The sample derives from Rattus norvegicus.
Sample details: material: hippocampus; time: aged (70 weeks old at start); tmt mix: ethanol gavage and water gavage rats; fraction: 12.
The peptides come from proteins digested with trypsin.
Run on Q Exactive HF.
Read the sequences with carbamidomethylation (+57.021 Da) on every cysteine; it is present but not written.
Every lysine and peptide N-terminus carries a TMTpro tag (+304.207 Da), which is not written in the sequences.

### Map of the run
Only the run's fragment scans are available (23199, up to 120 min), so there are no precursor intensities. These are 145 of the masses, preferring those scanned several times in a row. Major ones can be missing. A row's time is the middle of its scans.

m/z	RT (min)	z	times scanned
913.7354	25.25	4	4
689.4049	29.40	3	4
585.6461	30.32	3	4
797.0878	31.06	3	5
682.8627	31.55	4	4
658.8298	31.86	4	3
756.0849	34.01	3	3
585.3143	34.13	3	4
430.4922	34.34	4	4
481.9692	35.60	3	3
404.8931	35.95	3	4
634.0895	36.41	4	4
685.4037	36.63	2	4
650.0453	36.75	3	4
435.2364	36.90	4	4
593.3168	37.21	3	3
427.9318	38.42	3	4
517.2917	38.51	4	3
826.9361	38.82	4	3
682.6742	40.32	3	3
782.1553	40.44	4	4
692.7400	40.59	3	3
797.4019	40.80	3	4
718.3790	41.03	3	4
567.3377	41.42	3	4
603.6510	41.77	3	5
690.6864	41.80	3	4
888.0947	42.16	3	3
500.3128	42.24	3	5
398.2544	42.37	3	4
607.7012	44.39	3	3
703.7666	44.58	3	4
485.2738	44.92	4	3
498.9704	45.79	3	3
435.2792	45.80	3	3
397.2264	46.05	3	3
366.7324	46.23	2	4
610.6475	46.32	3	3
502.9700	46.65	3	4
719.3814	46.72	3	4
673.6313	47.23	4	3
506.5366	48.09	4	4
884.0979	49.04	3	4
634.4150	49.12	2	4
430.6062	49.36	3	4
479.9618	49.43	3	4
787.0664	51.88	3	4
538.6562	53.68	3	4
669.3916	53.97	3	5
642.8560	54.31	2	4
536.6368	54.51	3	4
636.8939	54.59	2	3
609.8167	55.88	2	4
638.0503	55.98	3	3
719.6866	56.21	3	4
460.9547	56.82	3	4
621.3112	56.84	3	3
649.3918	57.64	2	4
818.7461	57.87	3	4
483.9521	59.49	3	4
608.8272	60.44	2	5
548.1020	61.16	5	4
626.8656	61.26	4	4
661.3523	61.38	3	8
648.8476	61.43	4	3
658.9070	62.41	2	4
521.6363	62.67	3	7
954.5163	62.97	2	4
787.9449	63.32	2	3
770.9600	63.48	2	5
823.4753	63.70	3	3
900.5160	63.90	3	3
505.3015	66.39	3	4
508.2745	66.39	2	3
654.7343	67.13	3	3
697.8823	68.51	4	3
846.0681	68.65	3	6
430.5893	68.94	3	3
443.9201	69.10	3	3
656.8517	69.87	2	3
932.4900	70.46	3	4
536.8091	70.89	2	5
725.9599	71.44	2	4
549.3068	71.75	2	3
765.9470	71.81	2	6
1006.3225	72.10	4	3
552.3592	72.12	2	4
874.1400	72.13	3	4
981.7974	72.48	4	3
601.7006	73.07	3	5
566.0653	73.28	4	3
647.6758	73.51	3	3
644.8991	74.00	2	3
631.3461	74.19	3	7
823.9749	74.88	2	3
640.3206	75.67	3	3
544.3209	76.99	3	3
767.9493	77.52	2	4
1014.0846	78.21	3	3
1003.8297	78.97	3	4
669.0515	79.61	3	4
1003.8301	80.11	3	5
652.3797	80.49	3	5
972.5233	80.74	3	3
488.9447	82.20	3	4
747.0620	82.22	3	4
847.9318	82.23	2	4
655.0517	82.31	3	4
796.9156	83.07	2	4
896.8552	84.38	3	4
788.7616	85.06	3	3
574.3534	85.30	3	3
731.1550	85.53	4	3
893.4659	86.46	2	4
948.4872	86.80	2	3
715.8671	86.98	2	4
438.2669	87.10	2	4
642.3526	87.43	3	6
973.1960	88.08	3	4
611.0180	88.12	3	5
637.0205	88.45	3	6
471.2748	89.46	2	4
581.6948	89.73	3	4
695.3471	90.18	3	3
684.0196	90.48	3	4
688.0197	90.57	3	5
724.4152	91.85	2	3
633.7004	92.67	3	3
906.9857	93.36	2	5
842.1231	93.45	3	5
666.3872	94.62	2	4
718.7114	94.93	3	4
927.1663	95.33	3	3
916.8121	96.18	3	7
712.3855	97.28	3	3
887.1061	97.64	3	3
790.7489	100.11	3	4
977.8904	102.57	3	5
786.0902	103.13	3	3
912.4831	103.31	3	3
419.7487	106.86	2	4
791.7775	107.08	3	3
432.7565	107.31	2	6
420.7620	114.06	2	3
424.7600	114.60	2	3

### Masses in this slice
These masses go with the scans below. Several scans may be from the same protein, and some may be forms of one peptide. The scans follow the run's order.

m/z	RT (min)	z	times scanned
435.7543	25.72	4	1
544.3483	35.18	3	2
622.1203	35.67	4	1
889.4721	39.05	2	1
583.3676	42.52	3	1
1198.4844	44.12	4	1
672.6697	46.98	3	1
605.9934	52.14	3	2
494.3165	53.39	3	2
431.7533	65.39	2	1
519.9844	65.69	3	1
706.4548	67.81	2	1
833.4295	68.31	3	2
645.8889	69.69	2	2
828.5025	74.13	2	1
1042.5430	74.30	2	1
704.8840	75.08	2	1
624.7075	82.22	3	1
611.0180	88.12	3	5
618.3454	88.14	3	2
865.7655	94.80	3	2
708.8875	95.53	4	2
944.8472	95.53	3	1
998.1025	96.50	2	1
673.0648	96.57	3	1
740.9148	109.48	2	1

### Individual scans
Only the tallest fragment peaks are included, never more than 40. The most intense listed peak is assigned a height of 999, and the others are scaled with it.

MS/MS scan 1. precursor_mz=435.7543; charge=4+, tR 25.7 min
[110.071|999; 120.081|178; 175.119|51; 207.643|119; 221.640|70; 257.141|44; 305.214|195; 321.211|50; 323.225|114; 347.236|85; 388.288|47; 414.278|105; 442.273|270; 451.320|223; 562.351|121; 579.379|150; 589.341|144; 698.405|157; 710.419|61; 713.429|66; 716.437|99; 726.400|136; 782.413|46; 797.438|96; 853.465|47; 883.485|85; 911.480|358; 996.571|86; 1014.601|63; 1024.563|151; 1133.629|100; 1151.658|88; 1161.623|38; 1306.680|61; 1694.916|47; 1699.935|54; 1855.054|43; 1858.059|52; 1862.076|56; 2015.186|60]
Ranked matches:
1. HFHANLHQK	0.99
Labelled peaks: 110.071 imm(H), 120.081 imm(F), 221.640 b1++, 305.214 tag ion, 414.278 a1, 442.273 b1, 451.320 y1, 562.351 y2-NH3, 579.379 y2, 589.341 b2, 698.405 a3, 716.437 y3, 726.400 b3, 797.438 b4, 883.485 a5, 911.480 b5, 996.571 a6, 1014.601 y6, 1024.563 b6, 1133.629 a7, 1151.658 y7, 1161.623 b7

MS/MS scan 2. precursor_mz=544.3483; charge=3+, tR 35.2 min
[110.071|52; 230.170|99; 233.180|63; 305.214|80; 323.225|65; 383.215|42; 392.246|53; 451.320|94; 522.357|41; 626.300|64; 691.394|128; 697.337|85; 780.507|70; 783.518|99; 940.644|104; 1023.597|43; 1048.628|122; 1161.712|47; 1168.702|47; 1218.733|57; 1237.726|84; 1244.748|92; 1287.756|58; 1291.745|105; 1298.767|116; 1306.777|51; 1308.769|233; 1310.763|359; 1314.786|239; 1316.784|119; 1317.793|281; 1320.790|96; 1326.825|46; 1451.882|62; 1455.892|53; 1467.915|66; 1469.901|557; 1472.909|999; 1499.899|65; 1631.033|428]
Ranked matches:
1. SLADGKK	0.90
Labelled peaks: 305.214 tag ion, 392.246 b1, 451.320 y1, 691.394 b4, 940.644 y3, 1631.033 prec

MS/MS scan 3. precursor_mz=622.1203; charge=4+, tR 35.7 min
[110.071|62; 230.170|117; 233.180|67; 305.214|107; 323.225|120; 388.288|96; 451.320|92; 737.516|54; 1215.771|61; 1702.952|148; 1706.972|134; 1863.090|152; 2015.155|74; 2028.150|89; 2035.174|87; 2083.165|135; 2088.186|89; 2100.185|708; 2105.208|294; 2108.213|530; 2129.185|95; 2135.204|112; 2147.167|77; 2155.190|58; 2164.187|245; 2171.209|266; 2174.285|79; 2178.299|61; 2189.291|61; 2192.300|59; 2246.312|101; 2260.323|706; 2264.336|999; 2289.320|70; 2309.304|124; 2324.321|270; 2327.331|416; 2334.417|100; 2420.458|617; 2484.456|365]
Ranked matches:
1. KQEM(ox)EAFNKK	0.90
Labelled peaks: 305.214 tag ion, 451.320 y1, 737.516 b1, 1215.771 y5, 2035.174 b9

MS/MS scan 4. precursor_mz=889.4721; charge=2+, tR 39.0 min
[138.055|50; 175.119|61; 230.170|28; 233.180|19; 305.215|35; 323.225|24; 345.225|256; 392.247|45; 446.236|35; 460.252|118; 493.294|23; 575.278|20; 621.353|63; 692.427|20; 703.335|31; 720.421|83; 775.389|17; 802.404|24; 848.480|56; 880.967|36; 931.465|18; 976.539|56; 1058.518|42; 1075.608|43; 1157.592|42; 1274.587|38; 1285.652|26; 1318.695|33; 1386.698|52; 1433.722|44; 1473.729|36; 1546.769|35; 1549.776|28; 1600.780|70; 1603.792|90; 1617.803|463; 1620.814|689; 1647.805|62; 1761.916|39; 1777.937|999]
Ranked matches:
1. STQVQQVQDDGLR	0.99
Labelled peaks: 175.119 y1, 305.215 tag ion, 345.225 y3, 392.247 b1, 460.252 y4, 493.294 b2, 575.278 y5, 621.353 b3, 692.427 a4, 703.335 y6, 720.421 b4, 802.404 y7, 848.480 b5, 880.967 prec-NH3++, 976.539 b6, 1058.518 y9, 1075.608 b7, 1157.592 y10, 1285.652 y11, 1318.695 b9, 1386.698 y12, 1433.722 b10, 1777.937 prec

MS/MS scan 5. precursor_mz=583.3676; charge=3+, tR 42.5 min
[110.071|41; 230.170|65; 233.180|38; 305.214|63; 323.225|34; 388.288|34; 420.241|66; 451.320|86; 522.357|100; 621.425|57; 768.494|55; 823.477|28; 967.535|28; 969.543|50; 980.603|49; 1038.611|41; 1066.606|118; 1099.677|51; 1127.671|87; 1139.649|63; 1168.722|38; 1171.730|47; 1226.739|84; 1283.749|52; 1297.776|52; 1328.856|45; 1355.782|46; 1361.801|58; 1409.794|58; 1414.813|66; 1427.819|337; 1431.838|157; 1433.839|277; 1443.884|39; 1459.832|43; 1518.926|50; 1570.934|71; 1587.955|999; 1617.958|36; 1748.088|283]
Ranked matches:
1. DKQFVAK	0.99
Labelled peaks: 305.214 tag ion, 420.241 b1, 451.320 y1, 522.357 y2, 621.425 y3, 768.494 y4, 980.603 b3, 1099.677 a4, 1127.671 b4, 1226.739 b5, 1297.776 b6, 1328.856 y6, 1748.088 prec

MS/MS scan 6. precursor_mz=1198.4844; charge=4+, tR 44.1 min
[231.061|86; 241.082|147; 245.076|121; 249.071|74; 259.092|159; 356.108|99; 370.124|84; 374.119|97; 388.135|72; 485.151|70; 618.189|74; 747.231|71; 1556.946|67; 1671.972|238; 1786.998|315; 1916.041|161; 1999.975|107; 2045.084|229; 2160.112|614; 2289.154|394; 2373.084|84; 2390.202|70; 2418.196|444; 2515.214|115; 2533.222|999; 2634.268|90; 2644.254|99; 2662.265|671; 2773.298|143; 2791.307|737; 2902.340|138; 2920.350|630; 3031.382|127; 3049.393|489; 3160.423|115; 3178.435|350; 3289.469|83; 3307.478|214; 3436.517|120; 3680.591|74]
Ranked matches:
1. KKEEEDN(deam)EEDEEDEEEEEEEEDEDEEDDDDE selected as M+1	0.90
Labelled peaks: 231.061 internal-DN(deam), 241.082 internal-EE-H2O, 245.076 y2-H2O, 259.092 internal-EE, 356.108 internal-EED-H2O, 370.124 internal-EEE-H2O, 374.119 internal-EED, 388.135 internal-EEE, 1556.946 b5, 1671.972 b6, 1786.998 b7, 1916.041 b8, 2045.084 b9, 2160.112 b10, 2289.154 b11, 2390.202 a12, 2418.196 b12, 2515.214 b13-H2O, 2533.222 b13, 2634.268 a14, 2644.254 b14-H2O, 2662.265 b14, 2773.298 b15-H2O, 2791.307 b15, 2902.340 b16-H2O, 2920.350 b16, 3031.382 b17-H2O, 3049.393 b17, 3160.423 b18-H2O, 3178.435 b18, 3289.469 b19-H2O, 3307.478 b19, 3436.517 b20, 3680.591 b22

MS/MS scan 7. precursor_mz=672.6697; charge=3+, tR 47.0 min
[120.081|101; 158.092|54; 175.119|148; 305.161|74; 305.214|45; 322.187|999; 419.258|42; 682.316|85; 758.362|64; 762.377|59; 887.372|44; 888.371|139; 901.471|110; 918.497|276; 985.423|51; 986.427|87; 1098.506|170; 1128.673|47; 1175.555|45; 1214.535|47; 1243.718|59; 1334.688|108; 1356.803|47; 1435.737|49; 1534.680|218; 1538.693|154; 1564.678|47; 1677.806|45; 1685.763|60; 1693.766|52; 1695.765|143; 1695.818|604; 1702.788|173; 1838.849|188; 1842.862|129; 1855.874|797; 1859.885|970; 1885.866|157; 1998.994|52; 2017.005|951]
Ranked matches:
1. NLRDDISSETSGDFR	0.99
Labelled peaks: 120.081 imm(F), 158.092 y1-NH3, 175.119 y1, 305.161 y2-NH3, 305.214 tag ion, 322.187 y2, 419.258 b1, 682.316 y6, 901.471 b5-NH3, 918.497 b5, 985.423 y9, 1098.506 y10, 1334.688 b9, 1435.737 b10

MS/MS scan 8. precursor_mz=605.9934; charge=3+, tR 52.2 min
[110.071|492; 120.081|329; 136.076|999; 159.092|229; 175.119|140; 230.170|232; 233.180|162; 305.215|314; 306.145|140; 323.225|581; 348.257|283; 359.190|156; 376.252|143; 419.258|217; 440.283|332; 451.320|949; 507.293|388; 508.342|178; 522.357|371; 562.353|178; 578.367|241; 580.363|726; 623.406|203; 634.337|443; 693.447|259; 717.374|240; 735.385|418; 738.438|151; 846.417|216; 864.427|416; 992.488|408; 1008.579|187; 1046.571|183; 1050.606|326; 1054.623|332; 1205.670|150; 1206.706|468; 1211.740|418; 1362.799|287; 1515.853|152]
Ranked matches:
1. AEETEQMIEK	0.99
Labelled peaks: 305.215 tag ion, 348.257 a1, 376.252 b1, 451.320 y1, 562.353 y2-H2O, 580.363 y2, 634.337 b3, 693.447 y3, 717.374 b4-H2O, 735.385 b4, 846.417 b5-H2O, 864.427 b5, 992.488 b6

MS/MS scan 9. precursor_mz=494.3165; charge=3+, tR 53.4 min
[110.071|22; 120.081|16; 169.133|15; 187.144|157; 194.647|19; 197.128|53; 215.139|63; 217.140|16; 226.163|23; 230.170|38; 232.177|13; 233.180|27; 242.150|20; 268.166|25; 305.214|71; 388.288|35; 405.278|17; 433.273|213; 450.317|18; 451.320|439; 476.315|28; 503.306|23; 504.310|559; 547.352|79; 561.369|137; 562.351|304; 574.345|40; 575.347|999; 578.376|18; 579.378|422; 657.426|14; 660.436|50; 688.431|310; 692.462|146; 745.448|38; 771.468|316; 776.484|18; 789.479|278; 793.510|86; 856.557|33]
Ranked matches:
1. QAAITLQK	0.99
Labelled peaks: 187.144 internal-IT-CO, 197.128 internal-IT-H2O, 215.139 internal-IT, 226.163 y1++, 242.150 internal-LQ, 305.214 tag ion, 405.278 a1, 433.273 b1, 451.320 y1, 476.315 a2, 504.310 b2, 547.352 a3, 561.369 y2-H2O, 562.351 y2-NH3, 575.347 b3, 579.378 y2, 660.436 a4, 688.431 b4, 692.462 y3, 771.468 b5-H2O, 776.484 y4-NH3, 789.479 b5, 793.510 y4

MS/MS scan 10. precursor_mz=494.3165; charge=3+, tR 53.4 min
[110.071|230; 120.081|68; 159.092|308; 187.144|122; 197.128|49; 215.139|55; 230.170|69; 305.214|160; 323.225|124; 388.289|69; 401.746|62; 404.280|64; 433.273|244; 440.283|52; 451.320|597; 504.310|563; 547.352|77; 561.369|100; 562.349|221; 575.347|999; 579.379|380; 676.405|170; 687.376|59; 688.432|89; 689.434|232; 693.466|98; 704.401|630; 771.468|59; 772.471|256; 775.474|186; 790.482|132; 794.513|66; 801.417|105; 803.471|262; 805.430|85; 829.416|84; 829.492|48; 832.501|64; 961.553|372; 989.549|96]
Same precursor as scan 9 and at about the same time. Recurring here: that scan's b1, b2, b3, b4, y1 and y2.
Ranked matches:
1. QAAITLQK	0.99
Labelled peaks: 187.144 internal-IT-CO, 197.128 internal-IT-H2O, 215.139 internal-IT, 305.214 tag ion, 433.273 b1, 451.320 y1, 504.310 b2, 547.352 a3, 561.369 y2-H2O, 562.349 y2-NH3, 575.347 b3, 579.379 y2, 688.432 b4, 771.468 b5-H2O

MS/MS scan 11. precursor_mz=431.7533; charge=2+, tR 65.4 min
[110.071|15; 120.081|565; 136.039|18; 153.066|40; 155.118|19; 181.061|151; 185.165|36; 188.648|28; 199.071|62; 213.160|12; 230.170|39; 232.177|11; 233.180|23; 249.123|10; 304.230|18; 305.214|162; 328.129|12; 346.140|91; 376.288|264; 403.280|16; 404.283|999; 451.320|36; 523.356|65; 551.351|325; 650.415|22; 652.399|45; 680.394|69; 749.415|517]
Ranked matches: no confident match

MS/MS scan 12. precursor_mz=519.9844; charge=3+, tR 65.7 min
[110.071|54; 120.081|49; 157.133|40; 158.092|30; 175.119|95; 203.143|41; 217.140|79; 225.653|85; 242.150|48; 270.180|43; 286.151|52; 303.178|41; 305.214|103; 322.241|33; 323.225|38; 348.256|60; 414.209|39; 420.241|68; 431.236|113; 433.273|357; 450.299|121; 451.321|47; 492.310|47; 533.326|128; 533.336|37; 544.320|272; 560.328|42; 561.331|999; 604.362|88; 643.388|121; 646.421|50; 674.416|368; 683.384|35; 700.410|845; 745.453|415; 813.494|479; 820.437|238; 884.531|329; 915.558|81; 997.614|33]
Ranked matches:
1. QQLALGVLQQR	0.99
Labelled peaks: 158.092 y1-NH3, 175.119 y1, 242.150 internal-QL, 270.180 internal-LGV, 286.151 y2-NH3, 303.178 y2, 305.214 tag ion, 414.209 y3-NH3, 431.236 y3, 433.273 b1, 533.336 a2, 544.320 y4, 561.331 b2, 643.388 y5, 646.421 a3, 674.416 b3, 683.384 y6-NH3, 700.410 y6, 745.453 b4, 813.494 y7, 884.531 y8, 915.558 b6, 997.614 y9

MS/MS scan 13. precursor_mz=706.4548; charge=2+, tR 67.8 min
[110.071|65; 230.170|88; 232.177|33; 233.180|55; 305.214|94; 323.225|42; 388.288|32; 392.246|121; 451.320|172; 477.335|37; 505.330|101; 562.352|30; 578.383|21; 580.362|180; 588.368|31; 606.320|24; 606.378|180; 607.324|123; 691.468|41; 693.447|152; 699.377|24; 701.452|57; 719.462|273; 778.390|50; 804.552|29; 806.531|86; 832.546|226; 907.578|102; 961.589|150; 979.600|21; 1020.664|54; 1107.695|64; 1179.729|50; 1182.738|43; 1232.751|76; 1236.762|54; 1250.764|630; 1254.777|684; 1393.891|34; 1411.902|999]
Ranked matches:
1. SLTLIEK	0.90
2. SLTLLEK	0.05
Mass alone cannot separate the I and L versions.
Labelled peaks for the first candidate: 305.214 tag ion, 392.246 b1, 451.320 y1, 477.335 a2, 505.330 b2, 562.352 y2-H2O, 578.383 a3, 580.362 y2, 588.368 b3-H2O, 606.378 b3, 691.468 a4, 693.447 y3, 701.452 b4-H2O, 719.462 b4, 804.552 a5, 806.531 y4, 832.546 b5, 907.578 y5, 961.589 b6, 1020.664 y6, 1411.902 prec

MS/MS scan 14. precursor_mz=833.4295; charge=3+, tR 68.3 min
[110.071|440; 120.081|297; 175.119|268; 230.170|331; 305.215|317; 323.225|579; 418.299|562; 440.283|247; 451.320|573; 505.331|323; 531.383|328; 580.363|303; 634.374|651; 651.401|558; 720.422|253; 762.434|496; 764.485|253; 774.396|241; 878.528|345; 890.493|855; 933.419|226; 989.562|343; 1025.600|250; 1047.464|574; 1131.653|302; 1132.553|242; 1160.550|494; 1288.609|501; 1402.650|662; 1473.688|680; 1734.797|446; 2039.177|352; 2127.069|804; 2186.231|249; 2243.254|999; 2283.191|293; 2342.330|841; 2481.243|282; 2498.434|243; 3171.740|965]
Ranked matches:
1. CN(-nh3)AHYNLQNAFNLAEK	0.60
2. CNAHYN(-nh3)LQNAFNLAEK	0.15
The site of the modification is ambiguous.
Labelled peaks for the first candidate: 110.071 imm(H), 120.081 imm(F), 305.215 tag ion, 451.320 y1, 580.363 y2, 634.374 y3-NH3, 651.401 y3, 764.485 y4, 878.528 y5, 933.419 b5, 1025.600 y6, 1047.464 b6, 1132.553 a7, 1160.550 b7, 1288.609 b8, 1402.650 b9, 1473.688 b10, 1734.797 b12

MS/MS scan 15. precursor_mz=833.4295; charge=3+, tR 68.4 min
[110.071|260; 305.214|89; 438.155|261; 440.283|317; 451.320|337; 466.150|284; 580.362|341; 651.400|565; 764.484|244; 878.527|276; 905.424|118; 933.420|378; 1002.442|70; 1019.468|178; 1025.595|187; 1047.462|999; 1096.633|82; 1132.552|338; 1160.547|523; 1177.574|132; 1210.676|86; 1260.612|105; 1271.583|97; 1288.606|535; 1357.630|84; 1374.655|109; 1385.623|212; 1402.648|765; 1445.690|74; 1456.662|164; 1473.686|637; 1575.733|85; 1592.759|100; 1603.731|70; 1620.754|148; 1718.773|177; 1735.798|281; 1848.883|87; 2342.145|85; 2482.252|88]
Ranked matches:
1. CN(-nh3)AHYNLQNAFNLAEK	0.65
Labelled peaks: 110.071 imm(H), 305.214 tag ion, 451.320 y1, 580.362 y2, 651.400 y3, 764.484 y4, 878.527 y5, 905.424 a5, 933.420 b5, 1019.468 a6, 1025.595 y6, 1047.462 b6, 1096.633 y7, 1132.552 a7, 1160.547 b7, 1210.676 y8, 1260.612 a8, 1271.583 b8-NH3, 1288.606 b8, 1374.655 a9, 1385.623 b9-NH3, 1402.648 b9, 1445.690 a10, 1456.662 b10-NH3, 1473.686 b10, 1592.759 a11, 1603.731 b11-NH3, 1620.754 b11

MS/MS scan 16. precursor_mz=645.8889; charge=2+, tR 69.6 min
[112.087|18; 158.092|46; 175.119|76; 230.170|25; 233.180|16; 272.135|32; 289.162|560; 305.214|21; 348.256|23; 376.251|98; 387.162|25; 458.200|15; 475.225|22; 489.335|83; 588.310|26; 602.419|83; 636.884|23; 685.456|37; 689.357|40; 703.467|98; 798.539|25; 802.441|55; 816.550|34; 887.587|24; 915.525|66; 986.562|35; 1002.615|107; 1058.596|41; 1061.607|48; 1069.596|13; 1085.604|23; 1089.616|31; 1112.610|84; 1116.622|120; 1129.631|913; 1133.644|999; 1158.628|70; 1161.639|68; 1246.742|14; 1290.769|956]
Ranked matches:
1. ALLTLADGGR	0.99
Labelled peaks: 112.087 imm(R-NH3), 158.092 y1-NH3, 175.119 y1, 272.135 y3-NH3, 289.162 y3, 305.214 tag ion, 348.256 a1, 376.251 b1, 387.162 y4-NH3, 458.200 y5-NH3, 475.225 y5, 489.335 b2, 588.310 y6, 602.419 b3, 636.884 prec-H2O++, 685.456 b4-H2O, 689.357 y7, 703.467 b4, 798.539 b5-H2O, 802.441 y8, 816.550 b5, 887.587 b6, 915.525 y9, 1002.615 b7, 1290.769 prec

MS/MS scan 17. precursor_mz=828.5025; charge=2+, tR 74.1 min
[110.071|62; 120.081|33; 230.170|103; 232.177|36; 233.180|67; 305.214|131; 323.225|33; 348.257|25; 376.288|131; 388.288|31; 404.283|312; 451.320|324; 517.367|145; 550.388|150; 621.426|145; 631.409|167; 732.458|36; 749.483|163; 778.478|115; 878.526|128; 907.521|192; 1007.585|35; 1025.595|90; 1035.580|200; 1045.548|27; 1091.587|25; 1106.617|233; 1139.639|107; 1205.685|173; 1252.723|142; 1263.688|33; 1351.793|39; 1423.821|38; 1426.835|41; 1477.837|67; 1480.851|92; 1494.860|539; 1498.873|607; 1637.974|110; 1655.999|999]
Ranked matches:
1. VLNFEQAVK	0.99
Labelled peaks: 120.081 imm(F), 305.214 tag ion, 376.288 a1, 404.283 b1, 451.320 y1, 517.367 b2, 550.388 y2, 621.426 y3, 631.409 b3, 732.458 y4-NH3, 749.483 y4, 778.478 b4, 878.526 y5, 907.521 b5, 1007.585 y6-H2O, 1025.595 y6, 1035.580 b6, 1106.617 b7, 1139.639 y7, 1205.685 b8, 1252.723 y8, 1655.999 prec

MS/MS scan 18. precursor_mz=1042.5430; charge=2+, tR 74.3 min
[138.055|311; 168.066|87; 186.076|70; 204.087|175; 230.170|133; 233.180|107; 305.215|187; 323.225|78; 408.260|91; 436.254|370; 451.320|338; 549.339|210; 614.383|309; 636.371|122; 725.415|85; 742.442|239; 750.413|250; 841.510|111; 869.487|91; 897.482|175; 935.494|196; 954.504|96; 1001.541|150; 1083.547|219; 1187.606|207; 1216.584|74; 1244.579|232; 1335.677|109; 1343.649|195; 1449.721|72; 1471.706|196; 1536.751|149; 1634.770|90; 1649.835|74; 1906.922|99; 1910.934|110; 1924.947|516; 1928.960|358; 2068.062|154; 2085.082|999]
Ranked matches:
1. MLSNFGECVQYK	0.99
Labelled peaks: 305.215 tag ion, 408.260 a1, 436.254 b1, 451.320 y1, 549.339 b2, 614.383 y2, 636.371 b3, 725.415 y3-NH3, 742.442 y3, 750.413 b4, 841.510 y4, 869.487 a5, 897.482 b5, 954.504 b6, 1001.541 y5, 1083.547 b7, 1187.606 y7

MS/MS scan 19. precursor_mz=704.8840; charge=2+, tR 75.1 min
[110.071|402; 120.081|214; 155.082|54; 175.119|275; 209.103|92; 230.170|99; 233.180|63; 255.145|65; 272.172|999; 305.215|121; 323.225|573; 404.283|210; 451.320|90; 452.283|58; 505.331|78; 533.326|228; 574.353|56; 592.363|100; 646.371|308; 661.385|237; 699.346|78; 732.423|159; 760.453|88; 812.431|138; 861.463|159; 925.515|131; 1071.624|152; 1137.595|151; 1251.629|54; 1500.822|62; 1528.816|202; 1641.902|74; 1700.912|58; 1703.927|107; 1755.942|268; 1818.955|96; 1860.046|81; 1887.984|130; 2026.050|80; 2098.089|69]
Ranked matches:
1. FSCLLPDPR	0.90
Labelled peaks: 120.081 imm(F), 175.119 y1, 255.145 y2-NH3, 272.172 y2, 305.215 tag ion, 452.283 b1, 699.346 b3, 812.431 b4, 925.515 b5, 1137.595 b7

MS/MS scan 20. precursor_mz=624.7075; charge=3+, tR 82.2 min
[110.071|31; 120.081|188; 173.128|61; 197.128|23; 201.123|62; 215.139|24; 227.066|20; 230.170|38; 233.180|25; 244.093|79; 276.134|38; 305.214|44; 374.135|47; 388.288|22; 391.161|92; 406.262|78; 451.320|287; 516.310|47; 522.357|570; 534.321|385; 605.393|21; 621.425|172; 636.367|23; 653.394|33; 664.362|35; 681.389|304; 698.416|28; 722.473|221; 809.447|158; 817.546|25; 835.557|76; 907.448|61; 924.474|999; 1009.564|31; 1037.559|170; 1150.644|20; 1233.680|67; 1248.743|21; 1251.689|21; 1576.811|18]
Ranked matches:
1. TQFQDILTVAK	0.99
Labelled peaks: 120.081 imm(F), 173.128 internal-TV-CO, 197.128 internal-LT-H2O, 201.123 internal-TV, 215.139 internal-LT, 244.093 internal-QD, 276.134 internal-QF, 305.214 tag ion, 391.161 internal-FQD, 406.262 b1, 451.320 y1, 516.310 b2-H2O, 522.357 y2, 534.321 b2, 621.425 y3, 653.394 a3, 664.362 b3-NH3, 681.389 b3, 722.473 y4, 809.447 b4, 817.546 y5-H2O, 835.557 y5, 907.448 b5-NH3, 924.474 b5, 1009.564 a6, 1037.559 b6, 1150.644 b7, 1233.680 b8-H2O, 1251.689 b8

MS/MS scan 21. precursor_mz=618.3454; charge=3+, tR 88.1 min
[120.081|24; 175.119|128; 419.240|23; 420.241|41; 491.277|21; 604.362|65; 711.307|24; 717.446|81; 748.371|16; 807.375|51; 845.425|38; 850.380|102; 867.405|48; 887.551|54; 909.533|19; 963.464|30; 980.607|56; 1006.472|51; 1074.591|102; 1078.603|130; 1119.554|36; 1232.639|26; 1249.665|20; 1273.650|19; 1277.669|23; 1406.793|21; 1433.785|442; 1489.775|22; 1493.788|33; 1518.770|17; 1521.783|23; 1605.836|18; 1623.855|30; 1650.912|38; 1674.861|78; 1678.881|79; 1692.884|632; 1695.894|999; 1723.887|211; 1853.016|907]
Ranked matches: not identified

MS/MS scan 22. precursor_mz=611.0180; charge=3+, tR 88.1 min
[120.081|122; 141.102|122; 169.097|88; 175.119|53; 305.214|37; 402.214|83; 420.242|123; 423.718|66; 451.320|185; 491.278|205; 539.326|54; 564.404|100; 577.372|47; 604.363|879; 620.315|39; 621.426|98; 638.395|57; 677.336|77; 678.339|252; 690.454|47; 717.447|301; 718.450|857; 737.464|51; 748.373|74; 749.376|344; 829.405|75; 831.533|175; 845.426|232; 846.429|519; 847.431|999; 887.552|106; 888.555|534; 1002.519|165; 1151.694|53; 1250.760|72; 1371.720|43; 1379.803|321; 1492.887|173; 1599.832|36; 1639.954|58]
Ranked matches:
1. DALLLGVPAGSNPFR	0.99
Labelled peaks: 120.081 imm(F), 175.119 y1, 305.214 tag ion, 402.214 y3-NH3, 420.242 b1, 491.278 b2, 604.363 b3, 620.315 y5, 677.336 y6, 717.447 b4, 748.373 y7, 845.426 y8, 887.552 b6

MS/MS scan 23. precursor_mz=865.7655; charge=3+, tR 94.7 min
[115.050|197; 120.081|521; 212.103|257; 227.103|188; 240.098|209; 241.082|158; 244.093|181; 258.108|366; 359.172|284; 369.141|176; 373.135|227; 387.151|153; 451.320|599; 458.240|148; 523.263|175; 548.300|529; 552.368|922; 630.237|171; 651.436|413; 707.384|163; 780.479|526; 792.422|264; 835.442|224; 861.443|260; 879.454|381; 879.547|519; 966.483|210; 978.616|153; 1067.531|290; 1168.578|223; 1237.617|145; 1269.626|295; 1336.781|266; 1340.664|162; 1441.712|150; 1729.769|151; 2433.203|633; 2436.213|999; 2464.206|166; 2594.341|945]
Ranked matches:
1. ENPFSFQTATTTMQAISNFR	0.99
Labelled peaks: 120.081 imm(F), 359.172 internal-NPF, 523.263 y4, 548.300 b2, 707.384 y6, 792.422 b4, 835.442 y7, 861.443 b5-H2O, 879.454 b5, 966.483 y8, 1067.531 y9, 1168.578 y10, 1237.617 b8-H2O, 1269.626 y11, 1340.664 y12, 1441.712 y13

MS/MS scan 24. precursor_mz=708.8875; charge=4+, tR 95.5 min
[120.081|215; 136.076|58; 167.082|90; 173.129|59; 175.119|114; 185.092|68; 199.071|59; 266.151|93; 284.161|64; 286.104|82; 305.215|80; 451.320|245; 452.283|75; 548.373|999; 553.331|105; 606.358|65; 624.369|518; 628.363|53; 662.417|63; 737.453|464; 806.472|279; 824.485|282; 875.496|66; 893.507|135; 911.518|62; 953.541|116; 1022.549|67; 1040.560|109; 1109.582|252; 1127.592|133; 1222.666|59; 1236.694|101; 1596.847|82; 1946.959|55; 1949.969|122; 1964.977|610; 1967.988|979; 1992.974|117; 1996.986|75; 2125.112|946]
Ranked matches:
1. FTALSSESIENLPSVFGSNPK	0.99
Labelled peaks: 120.081 imm(F), 167.082 internal-PS-H2O, 185.092 internal-PS, 266.151 internal-PSV-H2O, 284.161 internal-PSV, 305.215 tag ion, 451.320 y1, 452.283 b1, 548.373 y2, 553.331 b2, 606.358 b3-H2O, 624.369 b3, 662.417 y3, 737.453 b4, 806.472 y5, 824.485 b5, 893.507 b6-H2O, 911.518 b6, 953.541 y6, 1022.549 b7-H2O, 1040.560 b7, 1109.582 b8-H2O, 1127.592 b8, 1222.666 b9-H2O, 1236.694 y9, 1596.847 b12

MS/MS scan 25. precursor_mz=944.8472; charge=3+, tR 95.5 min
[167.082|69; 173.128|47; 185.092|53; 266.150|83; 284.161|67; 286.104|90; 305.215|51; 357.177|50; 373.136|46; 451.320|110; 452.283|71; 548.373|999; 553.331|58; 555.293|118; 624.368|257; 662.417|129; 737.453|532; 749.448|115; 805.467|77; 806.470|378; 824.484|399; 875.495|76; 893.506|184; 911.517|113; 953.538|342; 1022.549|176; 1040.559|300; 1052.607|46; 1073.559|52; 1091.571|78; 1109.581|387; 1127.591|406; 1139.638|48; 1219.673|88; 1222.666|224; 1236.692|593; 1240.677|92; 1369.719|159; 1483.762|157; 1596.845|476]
Same neutral mass as scan 24, in a different charge state and at about the same time. The peaks in common include scan 24's b8, b12, y1, y2, y3, y5, y6 and y9.
Ranked matches:
1. FTALSSESIENLPSVFGSNPK	0.99
Labelled peaks: 167.082 internal-PS-H2O, 185.092 internal-PS, 266.150 internal-PSV-H2O, 284.161 internal-PSV, 305.215 tag ion, 357.177 internal-IEN, 451.320 y1, 452.283 b1, 548.373 y2, 553.331 b2, 624.368 b3, 662.417 y3, 737.453 b4, 749.448 y4, 806.470 y5, 824.484 b5, 893.506 b6-H2O, 911.517 b6, 953.538 y6, 1022.549 b7-H2O, 1040.559 b7, 1052.607 y7, 1109.581 b8-H2O, 1127.591 b8, 1139.638 y8, 1219.673 y9-NH3, 1222.666 b9-H2O, 1236.692 y9, 1240.677 b9, 1369.719 b10, 1483.762 b11, 1596.845 b12

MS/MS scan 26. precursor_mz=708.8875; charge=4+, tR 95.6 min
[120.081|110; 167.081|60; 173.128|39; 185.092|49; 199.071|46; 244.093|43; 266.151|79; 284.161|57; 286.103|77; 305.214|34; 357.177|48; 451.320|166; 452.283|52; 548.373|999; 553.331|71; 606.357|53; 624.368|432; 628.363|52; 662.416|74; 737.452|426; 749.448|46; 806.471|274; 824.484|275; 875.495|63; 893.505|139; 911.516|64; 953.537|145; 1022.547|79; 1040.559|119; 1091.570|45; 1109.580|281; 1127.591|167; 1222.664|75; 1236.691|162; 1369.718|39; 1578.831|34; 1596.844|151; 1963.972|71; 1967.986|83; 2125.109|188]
The same precursor as scan 24 and at about the same time. Shared peaks include scan 24's b8, b12, y1, y2, y3, y5, y6 and y9.
Ranked matches:
1. FTALSSESIENLPSVFGSNPK	0.99
Labelled peaks: 120.081 imm(F), 167.081 internal-PS-H2O, 185.092 internal-PS, 244.093 internal-EN, 266.151 internal-PSV-H2O, 284.161 internal-PSV, 305.214 tag ion, 357.177 internal-IEN, 451.320 y1, 452.283 b1, 548.373 y2, 553.331 b2, 606.357 b3-H2O, 624.368 b3, 662.416 y3, 737.452 b4, 749.448 y4, 806.471 y5, 824.484 b5, 893.505 b6-H2O, 911.516 b6, 953.537 y6, 1022.547 b7-H2O, 1040.559 b7, 1109.580 b8-H2O, 1127.591 b8, 1222.664 b9-H2O, 1236.691 y9, 1369.718 b10, 1578.831 b12-H2O, 1596.844 b12

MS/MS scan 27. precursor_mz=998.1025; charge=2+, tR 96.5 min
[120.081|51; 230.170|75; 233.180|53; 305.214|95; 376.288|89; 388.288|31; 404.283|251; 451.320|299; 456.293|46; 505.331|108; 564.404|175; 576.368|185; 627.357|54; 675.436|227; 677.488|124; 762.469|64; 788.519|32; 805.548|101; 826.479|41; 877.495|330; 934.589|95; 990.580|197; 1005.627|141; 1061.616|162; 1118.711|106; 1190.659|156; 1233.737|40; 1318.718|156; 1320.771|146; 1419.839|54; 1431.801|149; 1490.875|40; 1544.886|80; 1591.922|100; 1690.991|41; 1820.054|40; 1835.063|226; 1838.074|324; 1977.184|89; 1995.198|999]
Ranked matches:
1. VTAVSDIAEQLLK	0.99
Labelled peaks: 305.214 tag ion, 376.288 a1, 404.283 b1, 451.320 y1, 505.331 b2, 564.404 y2, 576.368 b3, 675.436 b4, 677.488 y3, 762.469 b5, 788.519 y4-NH3, 805.548 y4, 877.495 b6, 934.589 y5, 990.580 b7, 1005.627 y6, 1061.616 b8, 1118.711 y7, 1190.659 b9, 1233.737 y8, 1318.718 b10, 1320.771 y9, 1419.839 y10, 1431.801 b11, 1490.875 y11, 1544.886 b12, 1591.922 y12, 1995.198 prec

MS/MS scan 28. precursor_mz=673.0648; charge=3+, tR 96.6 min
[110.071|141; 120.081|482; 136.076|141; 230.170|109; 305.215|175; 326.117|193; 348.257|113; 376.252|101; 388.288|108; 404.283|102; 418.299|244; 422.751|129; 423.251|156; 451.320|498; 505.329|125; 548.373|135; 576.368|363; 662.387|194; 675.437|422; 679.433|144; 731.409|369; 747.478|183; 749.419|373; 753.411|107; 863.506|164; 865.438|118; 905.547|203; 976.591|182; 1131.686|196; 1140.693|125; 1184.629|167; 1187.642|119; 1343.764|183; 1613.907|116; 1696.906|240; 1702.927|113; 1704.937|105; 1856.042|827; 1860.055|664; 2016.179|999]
Compared with scan 27, the neutral mass is about 21.98 Da heavier. The peaks in common include scan 27's b1, b2, b3, b4 and y1. Shifted by that mass: that scan's y7 to 1140.693, y12 to 1613.907.
Ranked matches:
1. VTAVSDIAEQLLK and a sodium ion in place of a proton (+21.982 Da), position not fixed by the fragments	0.90
Labelled peaks: 305.215 tag ion, 404.283 b1, 451.320 y1, 505.329 b2, 548.373 a3, 576.368 b3, 675.437 b4, 1140.693 y7, 1613.907 y12

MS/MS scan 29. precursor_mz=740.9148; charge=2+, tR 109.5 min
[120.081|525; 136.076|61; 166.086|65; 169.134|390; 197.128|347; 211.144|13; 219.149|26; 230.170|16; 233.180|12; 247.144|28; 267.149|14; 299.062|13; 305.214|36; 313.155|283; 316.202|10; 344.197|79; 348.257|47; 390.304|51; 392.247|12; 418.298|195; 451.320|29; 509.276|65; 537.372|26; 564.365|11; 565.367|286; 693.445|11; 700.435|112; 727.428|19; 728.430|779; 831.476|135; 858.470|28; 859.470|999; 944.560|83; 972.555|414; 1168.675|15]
Ranked matches:
1. LFYMIPVFF	0.99
Labelled peaks: 120.081 imm(F), 136.076 imm(Y), 166.086 y1, 169.134 internal-PV-CO, 197.128 internal-PV, 211.144 internal-IP, 219.149 internal-VF-CO, 247.144 internal-VF, 305.214 tag ion, 313.155 y2, 344.197 internal-PVF, 390.304 a1, 418.298 b1, 509.276 y4, 537.372 a2, 565.367 b2, 700.435 a3, 728.430 b3, 831.476 a4, 859.470 b4, 944.560 a5, 972.555 b5, 1168.675 b7

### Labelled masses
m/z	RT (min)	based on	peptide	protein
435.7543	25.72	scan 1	HFHANLHQK	Syne1
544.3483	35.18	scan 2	SLADGKK	Sptbn2
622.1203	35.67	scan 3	KQEM(ox)EAFNKK	Sptbn2
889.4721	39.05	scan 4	STQVQQVQDDGLR	Sptbn2
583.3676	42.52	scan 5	DKQFVAK	Snd1
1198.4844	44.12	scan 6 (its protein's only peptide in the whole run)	KKEEEDN(deam)EEDEEDEEEEEEEEDEDEEDDDDE selected as M+1	a variant or close relative of Hmgb1 (rests on one peptide)
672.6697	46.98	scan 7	NLRDDISSETSGDFR	Anxa3
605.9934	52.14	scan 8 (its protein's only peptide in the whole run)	AEETEQMIEK	Vat1l (rests on one peptide)
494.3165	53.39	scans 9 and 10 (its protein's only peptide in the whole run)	QAAITLQK	Sidt1 (rests on one peptide)
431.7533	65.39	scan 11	not assigned	-
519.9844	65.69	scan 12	QQLALGVLQQR	Syne1
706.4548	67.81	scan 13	SLTLIEK	a variant or close relative of Syne1
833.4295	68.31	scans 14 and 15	CN(-nh3)AHYNLQNAFNLAEK (uncertain)	Sptbn2, if the peptide is right
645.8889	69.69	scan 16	ALLTLADGGR	Anxa3
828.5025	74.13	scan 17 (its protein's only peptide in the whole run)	VLNFEQAVK	Naa35 (rests on one peptide)
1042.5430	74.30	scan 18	MLSNFGECVQYK	Syne1
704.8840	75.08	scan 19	FSCLLPDPR	Gbf1
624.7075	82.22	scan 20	TQFQDILTVAK	Syne1
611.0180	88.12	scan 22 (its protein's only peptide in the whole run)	DALLLGVPAGSNPFR	Gng10 (rests on one peptide)
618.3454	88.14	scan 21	not assigned	-
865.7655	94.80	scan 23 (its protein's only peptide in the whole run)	ENPFSFQTATTTMQAISNFR	Nsmf (rests on one peptide)
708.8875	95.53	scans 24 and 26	FTALSSESIENLPSVFGSNPK	Gbf1
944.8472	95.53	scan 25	FTALSSESIENLPSVFGSNPK	Gbf1
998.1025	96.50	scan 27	VTAVSDIAEQLLK	Sptbn2
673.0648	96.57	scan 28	VTAVSDIAEQLLK with a sodium ion in place of a proton (+21.982 Da) (unlocalised)	Sptbn2
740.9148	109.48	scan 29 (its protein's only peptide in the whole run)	LFYMIPVFF	Mboat7 (rests on one peptide)

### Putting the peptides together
- Scans 1, 12, 13, 18 and 20: 5 peptides of Spectrin repeat containing nuclear envelope protein 1 (Syne1, A0ABK0LEP2) or of its close relatives.
- Scans 2, 3, 4, 27 and 28: 4 peptides of Spectrin beta chain, non-erythrocytic 2 (Sptbn2, Q9QWN8). These scans cover residues 908-920, 945-951, 1853-1865 and 2228-2237 of its 2388 residues. Scans 14 and 15 may belong here too.
- Scans 7 and 16: 2 peptides of Annexin A3 (Anxa3, P14669). These scans cover residues 140-154 and 156-165 of its 324 residues.
- Scans 19, 24, 25 and 26: 2 peptides of Golgi brefeldin A resistant guanine nucleotide exchange factor 1 (Gbf1, F1M8X9). These scans cover residues 684-692 and 985-1005 of its 1862 residues.